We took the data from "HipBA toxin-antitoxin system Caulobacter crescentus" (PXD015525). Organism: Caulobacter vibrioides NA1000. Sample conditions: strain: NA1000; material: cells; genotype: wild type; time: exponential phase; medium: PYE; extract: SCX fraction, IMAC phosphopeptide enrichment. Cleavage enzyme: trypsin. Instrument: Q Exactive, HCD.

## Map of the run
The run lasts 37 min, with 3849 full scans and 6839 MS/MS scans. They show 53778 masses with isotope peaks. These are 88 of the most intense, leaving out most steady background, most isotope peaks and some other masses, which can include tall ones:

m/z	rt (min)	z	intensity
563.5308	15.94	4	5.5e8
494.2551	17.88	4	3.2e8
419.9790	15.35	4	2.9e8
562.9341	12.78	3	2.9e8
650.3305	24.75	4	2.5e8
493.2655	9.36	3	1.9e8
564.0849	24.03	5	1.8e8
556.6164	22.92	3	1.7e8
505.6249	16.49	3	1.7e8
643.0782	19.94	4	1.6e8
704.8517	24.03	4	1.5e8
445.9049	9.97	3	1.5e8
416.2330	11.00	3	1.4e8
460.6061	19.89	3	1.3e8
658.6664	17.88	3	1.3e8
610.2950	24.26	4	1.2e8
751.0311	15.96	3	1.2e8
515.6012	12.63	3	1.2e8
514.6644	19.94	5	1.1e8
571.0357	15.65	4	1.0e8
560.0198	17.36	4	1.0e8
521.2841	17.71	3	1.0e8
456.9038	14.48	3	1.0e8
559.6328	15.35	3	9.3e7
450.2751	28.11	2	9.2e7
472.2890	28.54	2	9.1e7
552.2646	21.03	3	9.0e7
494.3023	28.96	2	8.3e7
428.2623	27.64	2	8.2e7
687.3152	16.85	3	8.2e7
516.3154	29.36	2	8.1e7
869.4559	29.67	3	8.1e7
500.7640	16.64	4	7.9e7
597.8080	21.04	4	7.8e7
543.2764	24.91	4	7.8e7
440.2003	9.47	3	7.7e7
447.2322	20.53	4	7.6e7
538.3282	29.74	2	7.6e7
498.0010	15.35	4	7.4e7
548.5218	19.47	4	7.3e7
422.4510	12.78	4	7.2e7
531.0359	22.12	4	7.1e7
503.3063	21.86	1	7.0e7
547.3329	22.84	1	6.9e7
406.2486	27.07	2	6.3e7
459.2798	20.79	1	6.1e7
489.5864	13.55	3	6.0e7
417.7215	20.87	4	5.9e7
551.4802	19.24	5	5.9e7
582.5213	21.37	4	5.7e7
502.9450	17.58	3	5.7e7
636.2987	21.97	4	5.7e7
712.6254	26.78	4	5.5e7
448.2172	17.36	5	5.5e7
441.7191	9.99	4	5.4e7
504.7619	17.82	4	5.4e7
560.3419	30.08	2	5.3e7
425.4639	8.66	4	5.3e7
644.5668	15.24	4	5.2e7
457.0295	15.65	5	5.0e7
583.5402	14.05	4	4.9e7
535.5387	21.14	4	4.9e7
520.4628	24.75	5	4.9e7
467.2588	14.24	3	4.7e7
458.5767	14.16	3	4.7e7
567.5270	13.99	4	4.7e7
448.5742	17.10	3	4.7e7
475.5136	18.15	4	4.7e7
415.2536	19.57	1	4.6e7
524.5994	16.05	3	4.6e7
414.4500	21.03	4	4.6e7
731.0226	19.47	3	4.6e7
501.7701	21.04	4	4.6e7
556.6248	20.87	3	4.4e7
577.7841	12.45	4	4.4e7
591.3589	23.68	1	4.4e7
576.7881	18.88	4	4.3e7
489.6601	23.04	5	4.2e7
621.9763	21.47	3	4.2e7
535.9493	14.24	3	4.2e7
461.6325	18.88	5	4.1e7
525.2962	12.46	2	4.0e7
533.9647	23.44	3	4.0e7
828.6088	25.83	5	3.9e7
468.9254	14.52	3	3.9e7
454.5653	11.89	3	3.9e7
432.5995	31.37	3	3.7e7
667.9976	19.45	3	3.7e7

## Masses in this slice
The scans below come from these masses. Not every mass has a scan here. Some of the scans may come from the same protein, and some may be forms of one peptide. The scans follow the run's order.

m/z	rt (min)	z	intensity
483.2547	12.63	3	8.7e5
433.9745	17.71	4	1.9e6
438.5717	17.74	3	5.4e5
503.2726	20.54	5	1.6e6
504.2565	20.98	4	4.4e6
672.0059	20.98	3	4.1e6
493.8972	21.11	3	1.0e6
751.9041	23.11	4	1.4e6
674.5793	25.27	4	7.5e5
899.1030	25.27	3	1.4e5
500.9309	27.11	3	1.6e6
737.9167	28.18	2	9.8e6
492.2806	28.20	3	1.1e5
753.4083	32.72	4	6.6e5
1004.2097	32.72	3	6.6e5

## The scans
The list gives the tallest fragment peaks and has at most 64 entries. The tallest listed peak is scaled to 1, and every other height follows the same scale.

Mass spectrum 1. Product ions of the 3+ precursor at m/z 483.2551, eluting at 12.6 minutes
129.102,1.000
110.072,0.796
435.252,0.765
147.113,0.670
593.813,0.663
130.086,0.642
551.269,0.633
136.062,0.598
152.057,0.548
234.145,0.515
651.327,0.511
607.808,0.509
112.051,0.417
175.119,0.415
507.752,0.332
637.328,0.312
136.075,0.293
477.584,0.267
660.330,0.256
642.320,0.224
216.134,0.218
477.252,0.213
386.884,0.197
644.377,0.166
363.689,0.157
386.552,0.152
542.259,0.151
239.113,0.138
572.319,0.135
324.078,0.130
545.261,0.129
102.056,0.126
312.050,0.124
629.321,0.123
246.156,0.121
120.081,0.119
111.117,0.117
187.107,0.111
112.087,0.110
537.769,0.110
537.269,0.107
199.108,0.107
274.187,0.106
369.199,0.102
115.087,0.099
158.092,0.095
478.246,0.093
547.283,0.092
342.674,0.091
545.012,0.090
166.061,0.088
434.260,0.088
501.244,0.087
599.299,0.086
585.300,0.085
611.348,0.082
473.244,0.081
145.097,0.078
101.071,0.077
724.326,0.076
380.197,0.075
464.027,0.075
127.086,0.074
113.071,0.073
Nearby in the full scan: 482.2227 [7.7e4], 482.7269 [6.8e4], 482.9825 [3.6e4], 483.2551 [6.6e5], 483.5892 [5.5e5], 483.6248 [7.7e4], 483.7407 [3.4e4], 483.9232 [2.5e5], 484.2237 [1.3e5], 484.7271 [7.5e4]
Proposed sequence: RGASEREVESLSK
Conf.: 90%
From: Sensor protein FixL (fixL, A0A0H3C7U2)
Ion assignments: 147.113 [y1], 234.145 [y2], 434.260 [y4], 501.244 [b5], 507.752 [b9++], 551.269 [b10++], 607.808 [b11++], 651.327 [b12++], 129.102 [y1-H2O], 130.086 [y1-NH3], 216.134 [y2-H2O], 637.328 [y12-H2O++], 542.259 [b10-H2O++], 599.299 [b11-NH3++], 642.320 [b12-H2O++], 473.244 [a5], 477.252 [precursor-H2O+++], 477.584 [precursor-NH3+++], 102.056 [Imm-E], 112.087 [Imm-R-NH3]

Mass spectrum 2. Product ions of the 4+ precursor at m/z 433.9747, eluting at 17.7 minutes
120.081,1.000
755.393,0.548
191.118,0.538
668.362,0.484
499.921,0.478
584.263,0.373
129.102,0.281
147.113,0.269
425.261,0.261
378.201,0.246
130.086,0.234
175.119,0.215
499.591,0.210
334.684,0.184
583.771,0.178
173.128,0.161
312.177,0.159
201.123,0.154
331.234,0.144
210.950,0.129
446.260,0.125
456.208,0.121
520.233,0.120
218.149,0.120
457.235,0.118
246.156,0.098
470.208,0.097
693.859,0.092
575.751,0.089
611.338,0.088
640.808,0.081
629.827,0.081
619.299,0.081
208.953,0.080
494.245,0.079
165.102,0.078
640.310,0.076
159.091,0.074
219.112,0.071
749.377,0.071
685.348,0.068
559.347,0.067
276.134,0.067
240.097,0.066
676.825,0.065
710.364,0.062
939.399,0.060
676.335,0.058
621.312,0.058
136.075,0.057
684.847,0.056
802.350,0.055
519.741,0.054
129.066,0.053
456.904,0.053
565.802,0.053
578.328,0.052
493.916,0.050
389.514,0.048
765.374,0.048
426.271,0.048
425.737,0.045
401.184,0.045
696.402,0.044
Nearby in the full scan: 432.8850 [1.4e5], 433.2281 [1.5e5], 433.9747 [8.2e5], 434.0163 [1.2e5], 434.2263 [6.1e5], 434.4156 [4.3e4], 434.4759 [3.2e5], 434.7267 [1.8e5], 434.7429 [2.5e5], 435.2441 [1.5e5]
Proposed sequence: AFQQQYRDHIDLAK
Conf.: 99%
From: EcsC family protein (CCNA_01786, A0A0H3CAB3)
Ion assignments: 147.113 [y1], 218.149 [y2], 331.234 [y3], 446.260 [y4], 559.347 [y5], 696.402 [y6], 565.802 [y9++], 629.827 [y10++], 693.859 [y11++], 219.112 [b2], 129.102 [y1-H2O], 130.086 [y1-NH3], 201.123 [y2-NH3], 621.312 [y10-NH3++], 684.847 [y11-H2O++], 685.348 [y11-NH3++], 191.118 [a2], 120.081 [Imm-F], 136.075 [Imm-Y]

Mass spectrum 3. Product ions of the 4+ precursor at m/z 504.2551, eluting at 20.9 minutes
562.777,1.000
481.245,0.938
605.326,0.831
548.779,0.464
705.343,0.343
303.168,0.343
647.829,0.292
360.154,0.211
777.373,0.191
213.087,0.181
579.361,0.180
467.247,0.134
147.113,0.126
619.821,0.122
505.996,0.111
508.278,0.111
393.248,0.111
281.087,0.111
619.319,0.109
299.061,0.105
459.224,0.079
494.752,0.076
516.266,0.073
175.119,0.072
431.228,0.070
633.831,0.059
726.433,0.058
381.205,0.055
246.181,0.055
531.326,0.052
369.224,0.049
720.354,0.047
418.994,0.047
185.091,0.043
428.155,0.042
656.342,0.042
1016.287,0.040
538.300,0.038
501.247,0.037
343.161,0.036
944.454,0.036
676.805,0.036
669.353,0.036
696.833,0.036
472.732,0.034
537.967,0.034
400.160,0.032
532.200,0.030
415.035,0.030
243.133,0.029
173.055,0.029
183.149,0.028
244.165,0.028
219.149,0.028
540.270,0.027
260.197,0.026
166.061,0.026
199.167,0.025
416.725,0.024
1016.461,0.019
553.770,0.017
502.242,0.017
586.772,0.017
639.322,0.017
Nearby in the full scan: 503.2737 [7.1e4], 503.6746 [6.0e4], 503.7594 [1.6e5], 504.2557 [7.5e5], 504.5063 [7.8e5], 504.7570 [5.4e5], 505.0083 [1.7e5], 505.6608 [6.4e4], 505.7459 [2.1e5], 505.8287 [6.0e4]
Proposed sequence: RVYADRAEYLGDPDFVK
Conf.: 98%
From: Glutathione hydrolase proenzyme (CCNA_00103, A0A0H3C2R7)
Ion assignments: 147.113 [y1], 246.181 [y2], 393.248 [y3], 508.278 [y4], 605.326 [y5], 303.168 [y5++], 720.354 [y6], 777.373 [y7], 381.205 [b6++], 416.725 [b7++], 481.245 [b8++], 562.777 [b9++], 619.319 [b10++], 647.829 [b11++], 705.343 [b12++], 944.454 [b8-NH3], 472.732 [b8-NH3++], 553.770 [b9-H2O++], 639.322 [b11-NH3++], 696.833 [b12-NH3++], 173.055 [internal GD], 185.091 [internal DP-CO], 213.087 [internal DP], 360.154 [internal PDF], 459.224 [internal PDFV], 619.821 [b10++ iso1]

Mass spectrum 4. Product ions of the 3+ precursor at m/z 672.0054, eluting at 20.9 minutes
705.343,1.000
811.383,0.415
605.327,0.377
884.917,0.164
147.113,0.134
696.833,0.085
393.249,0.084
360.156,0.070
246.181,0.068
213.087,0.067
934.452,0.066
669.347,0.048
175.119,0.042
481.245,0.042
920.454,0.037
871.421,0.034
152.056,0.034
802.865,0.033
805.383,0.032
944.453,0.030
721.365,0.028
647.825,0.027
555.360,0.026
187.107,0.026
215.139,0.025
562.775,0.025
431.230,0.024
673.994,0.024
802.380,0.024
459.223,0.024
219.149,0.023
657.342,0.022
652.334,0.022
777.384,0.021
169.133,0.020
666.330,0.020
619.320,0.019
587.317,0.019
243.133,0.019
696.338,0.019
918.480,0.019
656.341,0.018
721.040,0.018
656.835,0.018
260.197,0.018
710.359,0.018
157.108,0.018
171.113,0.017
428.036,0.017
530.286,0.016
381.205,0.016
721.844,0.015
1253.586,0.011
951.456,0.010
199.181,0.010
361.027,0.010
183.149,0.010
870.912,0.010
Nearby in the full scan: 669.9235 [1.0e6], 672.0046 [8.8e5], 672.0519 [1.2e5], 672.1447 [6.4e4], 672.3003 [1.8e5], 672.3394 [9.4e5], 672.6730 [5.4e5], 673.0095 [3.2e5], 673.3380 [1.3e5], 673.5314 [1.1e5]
The same neutral mass as scan 3, at another charge and at about the same time. The peaks in common include that scan's b10++, b11++, b12++, y1, y2, y3, y5 and y7.
Proposed sequence: RVYADRAEYLGDPDFVK
Conf.: 98%
From: Glutathione hydrolase proenzyme (CCNA_00103, A0A0H3C2R7)
Ion assignments: 147.113 [y1], 246.181 [y2], 393.249 [y3], 605.327 [y5], 777.384 [y7], 381.205 [b6++], 481.245 [b8++], 562.775 [b9++], 619.320 [b10++], 647.825 [b11++], 705.343 [b12++], 811.383 [b14++], 884.917 [b15++], 934.452 [b16++], 587.317 [y5-H2O], 870.912 [y15-H2O++], 920.454 [y16-H2O++], 944.453 [b8-NH3], 696.338 [b12-H2O++], 696.833 [b12-NH3++], 802.380 [b14-H2O++], 802.865 [b14-NH3++], 666.330 [precursor-NH3+++], 171.113 [internal LG], 213.087 [internal DP], 360.156 [internal PDF], 459.223 [internal PDFV]

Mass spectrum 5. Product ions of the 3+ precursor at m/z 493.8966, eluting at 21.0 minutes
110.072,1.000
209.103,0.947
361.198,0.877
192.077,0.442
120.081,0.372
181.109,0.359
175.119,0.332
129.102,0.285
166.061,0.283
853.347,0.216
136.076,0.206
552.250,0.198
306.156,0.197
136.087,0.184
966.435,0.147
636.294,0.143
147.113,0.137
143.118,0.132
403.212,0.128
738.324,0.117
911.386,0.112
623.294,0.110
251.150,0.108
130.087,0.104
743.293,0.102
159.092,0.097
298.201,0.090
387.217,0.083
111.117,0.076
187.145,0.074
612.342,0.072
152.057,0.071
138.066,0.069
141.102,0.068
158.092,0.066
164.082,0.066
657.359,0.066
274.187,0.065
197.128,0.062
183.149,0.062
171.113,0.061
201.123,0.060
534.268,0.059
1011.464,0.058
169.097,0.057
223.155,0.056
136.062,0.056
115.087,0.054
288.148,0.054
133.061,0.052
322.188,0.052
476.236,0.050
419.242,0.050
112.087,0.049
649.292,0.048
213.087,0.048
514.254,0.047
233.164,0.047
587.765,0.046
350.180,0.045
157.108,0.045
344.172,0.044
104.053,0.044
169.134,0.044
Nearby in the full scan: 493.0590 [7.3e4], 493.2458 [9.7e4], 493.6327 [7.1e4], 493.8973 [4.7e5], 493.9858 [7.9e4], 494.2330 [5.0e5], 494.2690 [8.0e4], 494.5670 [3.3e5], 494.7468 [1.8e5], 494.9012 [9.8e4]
Proposed sequence: AHPAHLDDFDWR
Conf.: 99%
From: EcsC family protein (CCNA_01786, A0A0H3CAB3)
Ion assignments: 175.119 [y1], 361.198 [y2], 623.294 [y4], 738.324 [y5], 853.347 [y6], 966.435 [y7], 552.250 [y8++], 587.765 [y9++], 636.294 [y10++], 209.103 [b2], 306.156 [b3], 514.254 [b5], 157.108 [y1-H2O], 158.092 [y1-NH3], 344.172 [y2-NH3], 288.148 [b3-H2O], 181.109 [a2], 141.102 [internal PA-CO], 169.097 [internal PA], 223.155 [internal HL-CO], 251.150 [internal HL], 322.188 [internal AHL], 419.242 [internal PAHL], 534.268 [internal PAHLD], 649.292 [internal PAHLDD], 110.072 [Imm-H], 112.087 [Imm-R-NH3], 120.081 [Imm-F], 159.092 [Imm-W]

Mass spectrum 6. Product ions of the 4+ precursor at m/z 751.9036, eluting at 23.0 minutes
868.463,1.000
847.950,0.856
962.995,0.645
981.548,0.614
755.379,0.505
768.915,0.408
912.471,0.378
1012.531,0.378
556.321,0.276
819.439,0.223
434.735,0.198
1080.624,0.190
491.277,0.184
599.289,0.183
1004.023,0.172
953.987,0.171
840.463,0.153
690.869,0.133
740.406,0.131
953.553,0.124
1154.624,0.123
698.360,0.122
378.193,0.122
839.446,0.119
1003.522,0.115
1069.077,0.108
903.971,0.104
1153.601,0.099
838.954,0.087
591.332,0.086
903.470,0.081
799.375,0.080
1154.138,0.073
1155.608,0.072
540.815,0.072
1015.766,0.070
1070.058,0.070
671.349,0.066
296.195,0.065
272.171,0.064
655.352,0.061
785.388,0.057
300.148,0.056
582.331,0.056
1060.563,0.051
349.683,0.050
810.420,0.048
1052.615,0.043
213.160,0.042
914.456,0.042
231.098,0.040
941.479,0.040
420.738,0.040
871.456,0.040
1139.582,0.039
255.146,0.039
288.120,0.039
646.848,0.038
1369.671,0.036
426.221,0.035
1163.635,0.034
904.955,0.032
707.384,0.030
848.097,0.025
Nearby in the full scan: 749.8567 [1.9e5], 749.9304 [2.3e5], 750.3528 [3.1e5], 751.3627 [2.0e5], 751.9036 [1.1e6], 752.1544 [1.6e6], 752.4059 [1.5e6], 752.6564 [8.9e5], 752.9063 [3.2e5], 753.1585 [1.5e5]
Proposed sequence: RAENQVGLIVTEGTGVARPASLNDANVPR
Conf.: 99%
From: Old yellow enzyme (OYE)-family NADH:flavin oxidoreductase (CCNA_02213, A0A0H3C8H7)
Ion assignments: 272.171 [y2], 556.321 [y5], 671.349 [y6], 785.388 [y7], 1153.601 [y11], 655.352 [y12++], 690.869 [y13++], 740.406 [y14++], 768.915 [y15++], 819.439 [y16++], 847.950 [y17++], 912.471 [y18++], 962.995 [y19++], 1012.531 [y20++], 1069.077 [y21++], 599.289 [b5], 300.148 [b5++], 698.360 [b6], 349.683 [b6++], 755.379 [b7], 378.193 [b7++], 868.463 [b8], 434.735 [b8++], 981.548 [b9], 491.277 [b9++], 1080.624 [b10], 540.815 [b10++], 591.332 [b11++], 255.146 [y2-NH3], 903.470 [y18-H2O++], 953.987 [y19-H2O++], 1003.522 [y20-H2O++], 1004.023 [y20-NH3++], 1060.563 [y21-NH3++], 426.221 [b8-NH3++], 582.331 [b11-H2O++], 646.848 [b12-H2O++], 839.446 [b17-H2O++], 840.463 [a8], 953.553 [a9], 1052.615 [a10], 213.160 [internal IV], 231.098 [internal TE], 288.120 [internal TEG], 903.971 [y18-H2O++ iso1]

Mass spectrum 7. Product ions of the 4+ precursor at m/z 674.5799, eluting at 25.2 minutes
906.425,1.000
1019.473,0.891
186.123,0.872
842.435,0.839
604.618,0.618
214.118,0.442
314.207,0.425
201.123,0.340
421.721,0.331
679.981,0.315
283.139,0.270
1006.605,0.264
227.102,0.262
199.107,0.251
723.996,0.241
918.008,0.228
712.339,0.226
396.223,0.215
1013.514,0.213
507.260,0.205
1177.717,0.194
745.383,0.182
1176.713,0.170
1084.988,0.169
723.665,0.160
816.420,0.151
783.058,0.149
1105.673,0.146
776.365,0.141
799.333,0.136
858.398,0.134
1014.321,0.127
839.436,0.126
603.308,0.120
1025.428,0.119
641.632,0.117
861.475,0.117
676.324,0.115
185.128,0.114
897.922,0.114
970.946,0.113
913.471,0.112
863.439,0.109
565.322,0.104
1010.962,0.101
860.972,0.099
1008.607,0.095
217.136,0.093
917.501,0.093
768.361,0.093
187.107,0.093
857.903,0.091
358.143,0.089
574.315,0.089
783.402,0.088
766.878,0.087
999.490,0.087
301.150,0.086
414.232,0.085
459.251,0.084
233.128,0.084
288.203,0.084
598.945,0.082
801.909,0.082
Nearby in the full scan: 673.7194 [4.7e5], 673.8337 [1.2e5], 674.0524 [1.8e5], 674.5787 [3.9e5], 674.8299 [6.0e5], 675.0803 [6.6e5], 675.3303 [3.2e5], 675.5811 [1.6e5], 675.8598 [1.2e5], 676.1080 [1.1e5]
Proposed sequence: NVSLLMPEPYQSAHDGYLDRYAR
Conf.: 99%
From: Sensor protein FixL (fixL, A0A0H3C7U2)
Ion assignments: 565.322 [y4], 1013.514 [y8], 507.260 [y8++], 712.339 [y12++], 776.365 [y13++], 857.903 [y14++], 906.425 [y15++], 604.618 [y15+++], 970.946 [y16++], 1019.473 [y17++], 679.981 [y17+++], 1084.988 [y18++], 723.665 [y18+++], 214.118 [b2], 301.150 [b3], 414.232 [b4], 1010.962 [y17-NH3++], 283.139 [b3-H2O], 396.223 [b4-H2O], 186.123 [a2], 187.107 [internal VS], 199.107 [internal PE-CO], 201.123 [internal SL], 227.102 [internal PE], 314.207 [internal SLL], 358.143 [internal MPE], 723.996 [y18+++ iso1], 858.398 [y14++ iso1]

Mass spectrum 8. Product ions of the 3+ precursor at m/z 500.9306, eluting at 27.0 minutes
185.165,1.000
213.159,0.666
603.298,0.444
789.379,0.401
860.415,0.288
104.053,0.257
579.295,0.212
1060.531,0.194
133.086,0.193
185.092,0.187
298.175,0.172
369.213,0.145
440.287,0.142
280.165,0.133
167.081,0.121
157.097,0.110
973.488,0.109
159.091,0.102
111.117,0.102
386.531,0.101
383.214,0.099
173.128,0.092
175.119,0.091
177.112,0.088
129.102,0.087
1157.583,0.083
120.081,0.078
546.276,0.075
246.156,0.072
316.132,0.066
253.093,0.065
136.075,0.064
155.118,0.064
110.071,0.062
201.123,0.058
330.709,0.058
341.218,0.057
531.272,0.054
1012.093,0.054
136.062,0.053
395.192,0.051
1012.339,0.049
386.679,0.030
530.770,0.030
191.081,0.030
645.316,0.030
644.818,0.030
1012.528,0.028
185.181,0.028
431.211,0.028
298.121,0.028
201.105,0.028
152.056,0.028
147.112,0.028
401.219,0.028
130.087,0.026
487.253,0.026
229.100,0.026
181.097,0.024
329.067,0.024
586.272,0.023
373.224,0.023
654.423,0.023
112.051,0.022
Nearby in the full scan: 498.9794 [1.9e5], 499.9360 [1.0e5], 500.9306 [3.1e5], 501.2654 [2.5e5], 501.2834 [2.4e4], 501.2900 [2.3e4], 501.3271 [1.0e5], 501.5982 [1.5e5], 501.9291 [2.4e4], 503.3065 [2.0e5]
Proposed sequence: LVMPSLAWGYHAR
Conf.: 99%
From: ATP-grasp domain protein (CCNA_03848, A0A0H3CDC5)
Ion assignments: 175.119 [y1], 246.156 [y2], 383.214 [y3], 546.276 [y4], 603.298 [y5], 789.379 [y6], 395.192 [y6++], 860.415 [y7], 487.253 [y8++], 1060.531 [y9], 530.770 [y9++], 1157.583 [y10], 579.295 [y10++], 386.531 [y10+++], 644.818 [y11++], 213.159 [b2], 586.272 [y5-NH3], 386.679 [y6-NH3++], 185.165 [a2], 157.097 [internal PS-CO], 167.081 [internal PS-H2O], 173.128 [internal SL-CO], 185.092 [internal PS], 201.105 [internal MP-CO], 201.123 [internal SL], 229.100 [internal MP], 280.165 [internal PSL-H2O], 298.121 [internal MPS-H2O], 298.175 [internal PSL], 316.132 [internal MPS], 369.213 [internal PSLA], 104.053 [Imm-M], 110.071 [Imm-H], 136.075 [Imm-Y], 159.091 [Imm-W], 645.316 [y11++ iso1]

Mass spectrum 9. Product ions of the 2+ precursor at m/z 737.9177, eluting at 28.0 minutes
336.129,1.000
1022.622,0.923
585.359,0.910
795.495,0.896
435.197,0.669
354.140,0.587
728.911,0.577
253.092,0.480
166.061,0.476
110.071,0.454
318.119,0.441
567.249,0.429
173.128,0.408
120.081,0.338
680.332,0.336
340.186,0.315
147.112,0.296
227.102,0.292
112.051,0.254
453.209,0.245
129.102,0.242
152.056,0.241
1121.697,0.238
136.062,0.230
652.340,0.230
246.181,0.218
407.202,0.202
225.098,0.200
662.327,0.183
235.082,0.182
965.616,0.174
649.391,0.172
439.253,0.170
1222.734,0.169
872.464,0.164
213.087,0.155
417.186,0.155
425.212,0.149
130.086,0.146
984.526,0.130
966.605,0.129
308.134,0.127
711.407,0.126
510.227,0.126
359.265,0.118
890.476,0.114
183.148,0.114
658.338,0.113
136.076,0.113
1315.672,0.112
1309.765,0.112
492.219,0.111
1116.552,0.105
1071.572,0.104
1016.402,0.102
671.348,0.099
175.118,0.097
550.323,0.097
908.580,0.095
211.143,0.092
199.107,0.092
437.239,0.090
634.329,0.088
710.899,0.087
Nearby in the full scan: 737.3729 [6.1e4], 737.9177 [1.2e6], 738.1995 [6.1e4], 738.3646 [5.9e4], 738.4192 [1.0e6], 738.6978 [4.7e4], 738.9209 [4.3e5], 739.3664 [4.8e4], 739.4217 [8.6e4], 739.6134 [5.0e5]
Proposed sequence: [+27.9949]-HSTVGGLPLPELVK
Conf.: 90%
From: Malate dehydrogenase (mdh, B8GVT2)
Ion assignments: 147.112 [y1], 246.181 [y2], 359.265 [y3], 585.359 [y5], 795.495 [y7], 908.580 [y8], 1022.622 [y10], 1121.697 [y11], 1222.734 [y12], 1309.765 [y13], 166.061 [b1], 253.092 [b2], 354.140 [b3], 453.209 [b4], 510.227 [b5], 567.249 [b6], 680.332 [b7], 890.476 [b9], 1116.552 [b11], 129.102 [y1-H2O], 130.086 [y1-NH3], 235.082 [b2-H2O], 336.129 [b3-H2O], 435.197 [b4-H2O], 492.219 [b5-H2O], 662.327 [b7-H2O], 872.464 [b9-H2O], 225.098 [a2], 425.212 [a4], 652.340 [a7], 728.911 [precursor-H2O++], 183.148 [internal LP-CO], 199.107 [internal PE-CO], 211.143 [internal LP], 227.102 [internal PE], 340.186 [internal LPE], 437.239 [internal PLPE], 439.253 [internal PELV], 550.323 [internal PLPEL], 649.391 [internal PLPELV], 110.071 [Imm-H]

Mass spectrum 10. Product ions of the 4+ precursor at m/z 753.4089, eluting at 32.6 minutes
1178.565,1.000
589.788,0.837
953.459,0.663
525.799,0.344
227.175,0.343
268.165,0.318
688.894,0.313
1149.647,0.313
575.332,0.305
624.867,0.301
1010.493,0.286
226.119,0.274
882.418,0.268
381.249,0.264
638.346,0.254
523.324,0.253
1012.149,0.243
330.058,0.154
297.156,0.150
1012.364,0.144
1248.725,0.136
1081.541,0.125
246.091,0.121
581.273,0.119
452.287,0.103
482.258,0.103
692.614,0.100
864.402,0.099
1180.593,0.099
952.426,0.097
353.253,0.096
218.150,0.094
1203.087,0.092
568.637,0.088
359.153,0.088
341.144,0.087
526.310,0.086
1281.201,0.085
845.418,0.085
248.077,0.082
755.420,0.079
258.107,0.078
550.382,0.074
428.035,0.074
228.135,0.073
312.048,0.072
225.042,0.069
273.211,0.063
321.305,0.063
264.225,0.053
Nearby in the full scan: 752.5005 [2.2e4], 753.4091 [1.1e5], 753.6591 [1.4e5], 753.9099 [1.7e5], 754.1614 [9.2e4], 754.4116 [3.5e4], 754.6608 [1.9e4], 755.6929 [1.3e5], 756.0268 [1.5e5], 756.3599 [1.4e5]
Proposed sequence: LLPVALAAIEREVVQETPQAEDGVTYAK
Conf.: 90%
From: Methionyl-tRNA formyltransferase (fmt, B8GYF1)
Ion assignments: 218.150 [y2], 482.258 [y4], 638.346 [y6], 882.418 [y8], 953.459 [y9], 1178.565 [y11], 589.788 [y11++], 1010.493 [y18++], 227.175 [b2], 864.402 [y8-H2O], 581.273 [y11-NH3++], 226.119 [internal PQ], 228.135 [internal VQ], 258.107 [internal QE], 268.165 [internal PVA], 297.156 [internal PQA], 341.144 [internal QET-H2O], 359.153 [internal QET], 381.249 [internal LPVA], 452.287 [internal PVALA], 523.324 [internal PVALAA]

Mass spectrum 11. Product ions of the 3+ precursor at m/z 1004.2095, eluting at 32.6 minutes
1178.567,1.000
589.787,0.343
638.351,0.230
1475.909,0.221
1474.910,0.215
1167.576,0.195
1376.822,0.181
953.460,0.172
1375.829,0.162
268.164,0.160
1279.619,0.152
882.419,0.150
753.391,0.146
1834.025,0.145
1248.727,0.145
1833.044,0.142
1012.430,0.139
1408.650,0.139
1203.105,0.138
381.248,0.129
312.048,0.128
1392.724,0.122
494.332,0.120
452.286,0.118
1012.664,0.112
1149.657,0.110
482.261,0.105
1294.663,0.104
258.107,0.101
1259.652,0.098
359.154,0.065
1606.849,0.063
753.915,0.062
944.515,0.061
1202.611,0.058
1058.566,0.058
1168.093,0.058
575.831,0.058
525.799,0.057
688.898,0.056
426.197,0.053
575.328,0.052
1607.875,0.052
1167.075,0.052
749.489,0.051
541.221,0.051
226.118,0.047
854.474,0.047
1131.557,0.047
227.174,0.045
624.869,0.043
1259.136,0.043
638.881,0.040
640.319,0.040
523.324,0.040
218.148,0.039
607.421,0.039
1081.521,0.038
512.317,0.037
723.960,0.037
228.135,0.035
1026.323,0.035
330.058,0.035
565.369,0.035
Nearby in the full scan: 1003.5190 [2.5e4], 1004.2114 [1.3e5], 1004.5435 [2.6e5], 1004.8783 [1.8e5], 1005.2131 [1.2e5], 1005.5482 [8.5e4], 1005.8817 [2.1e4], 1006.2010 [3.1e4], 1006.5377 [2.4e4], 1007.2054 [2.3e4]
The same neutral mass as scan 10, at another charge and at about the same time. Shared peaks include scan 10's b2, y2, y4, y6, y8, y9, y11 and y11++.
Proposed sequence: LLPVALAAIEREVVQETPQAEDGVTYAK
Conf.: 99%
From: Methionyl-tRNA formyltransferase (fmt, B8GYF1)
Ion assignments: 218.148 [y2], 482.261 [y4], 638.351 [y6], 753.391 [y7], 882.419 [y8], 953.460 [y9], 1081.521 [y10], 1178.567 [y11], 589.787 [y11++], 1279.619 [y12], 640.319 [y12++], 1408.650 [y13], 1131.557 [y20++], 1167.075 [y21++], 1202.611 [y22++], 1259.136 [y23++], 1294.663 [y24++], 1392.724 [y26++], 227.174 [b2], 494.332 [b5], 607.421 [b6], 749.489 [b8], 638.881 [b12++], 1375.829 [b13], 1474.910 [b14], 1833.044 [b17], 565.369 [b11-H2O++], 226.118 [internal PQ], 228.135 [internal VQ], 258.107 [internal QE], 268.164 [internal PVA], 359.154 [internal QET], 381.248 [internal LPVA], 426.197 [internal PQAE], 452.286 [internal PVALA], 523.324 [internal PVALAA], 541.221 [internal PQAED], 1203.105 [y22++ iso1], 1376.822 [b13 iso1], 1475.909 [b14 iso1]

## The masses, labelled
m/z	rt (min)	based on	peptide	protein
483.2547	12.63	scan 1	RGASEREVESLSK	fixL
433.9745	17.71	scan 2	AFQQQYRDHIDLAK	EcsC family protein (A0A0H3CAB3)
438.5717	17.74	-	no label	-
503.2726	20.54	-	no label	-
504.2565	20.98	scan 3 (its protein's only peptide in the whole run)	RVYADRAEYLGDPDFVK	Glutathione hydrolase proenzyme (A0A0H3C2R7) (rests on one peptide)
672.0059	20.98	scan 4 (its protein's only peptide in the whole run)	RVYADRAEYLGDPDFVK	Glutathione hydrolase proenzyme (A0A0H3C2R7) (rests on one peptide)
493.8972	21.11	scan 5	AHPAHLDDFDWR	EcsC family protein (A0A0H3CAB3)
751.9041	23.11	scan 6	RAENQVGLIVTEGTGVARPASLNDANVPR	Old yellow enzyme (OYE)-family NADH:flavin oxidoreductase (A0A0H3C8H7)
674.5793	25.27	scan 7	NVSLLMPEPYQSAHDGYLDRYAR	fixL
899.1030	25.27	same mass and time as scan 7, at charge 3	NVSLLMPEPYQSAHDGYLDRYAR	fixL
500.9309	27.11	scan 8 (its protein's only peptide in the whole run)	LVMPSLAWGYHAR	ATP-grasp domain protein (A0A0H3CDC5) (rests on one peptide)
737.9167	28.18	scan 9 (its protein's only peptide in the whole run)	[+27.9949]-HSTVGGLPLPELVK	mdh (rests on one peptide)
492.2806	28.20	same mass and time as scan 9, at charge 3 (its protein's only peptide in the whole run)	[+27.9949]-HSTVGGLPLPELVK	mdh (rests on one peptide)
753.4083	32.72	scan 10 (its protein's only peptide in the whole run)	LLPVALAAIEREVVQETPQAEDGVTYAK	fmt (rests on one peptide)
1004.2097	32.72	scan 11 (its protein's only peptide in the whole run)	LLPVALAAIEREVVQETPQAEDGVTYAK	fmt (rests on one peptide)

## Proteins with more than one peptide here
- Scans 1 and 7: 2 peptides of Sensor protein FixL (fixL, A0A0H3C7U2). These scans cover residues 167-189 and 328-340 of its 495 residues.
- Scans 2 and 5: 2 peptides of EcsC family protein (CCNA_01786, A0A0H3CAB3). These scans cover residues 168-193 of its 246 residues.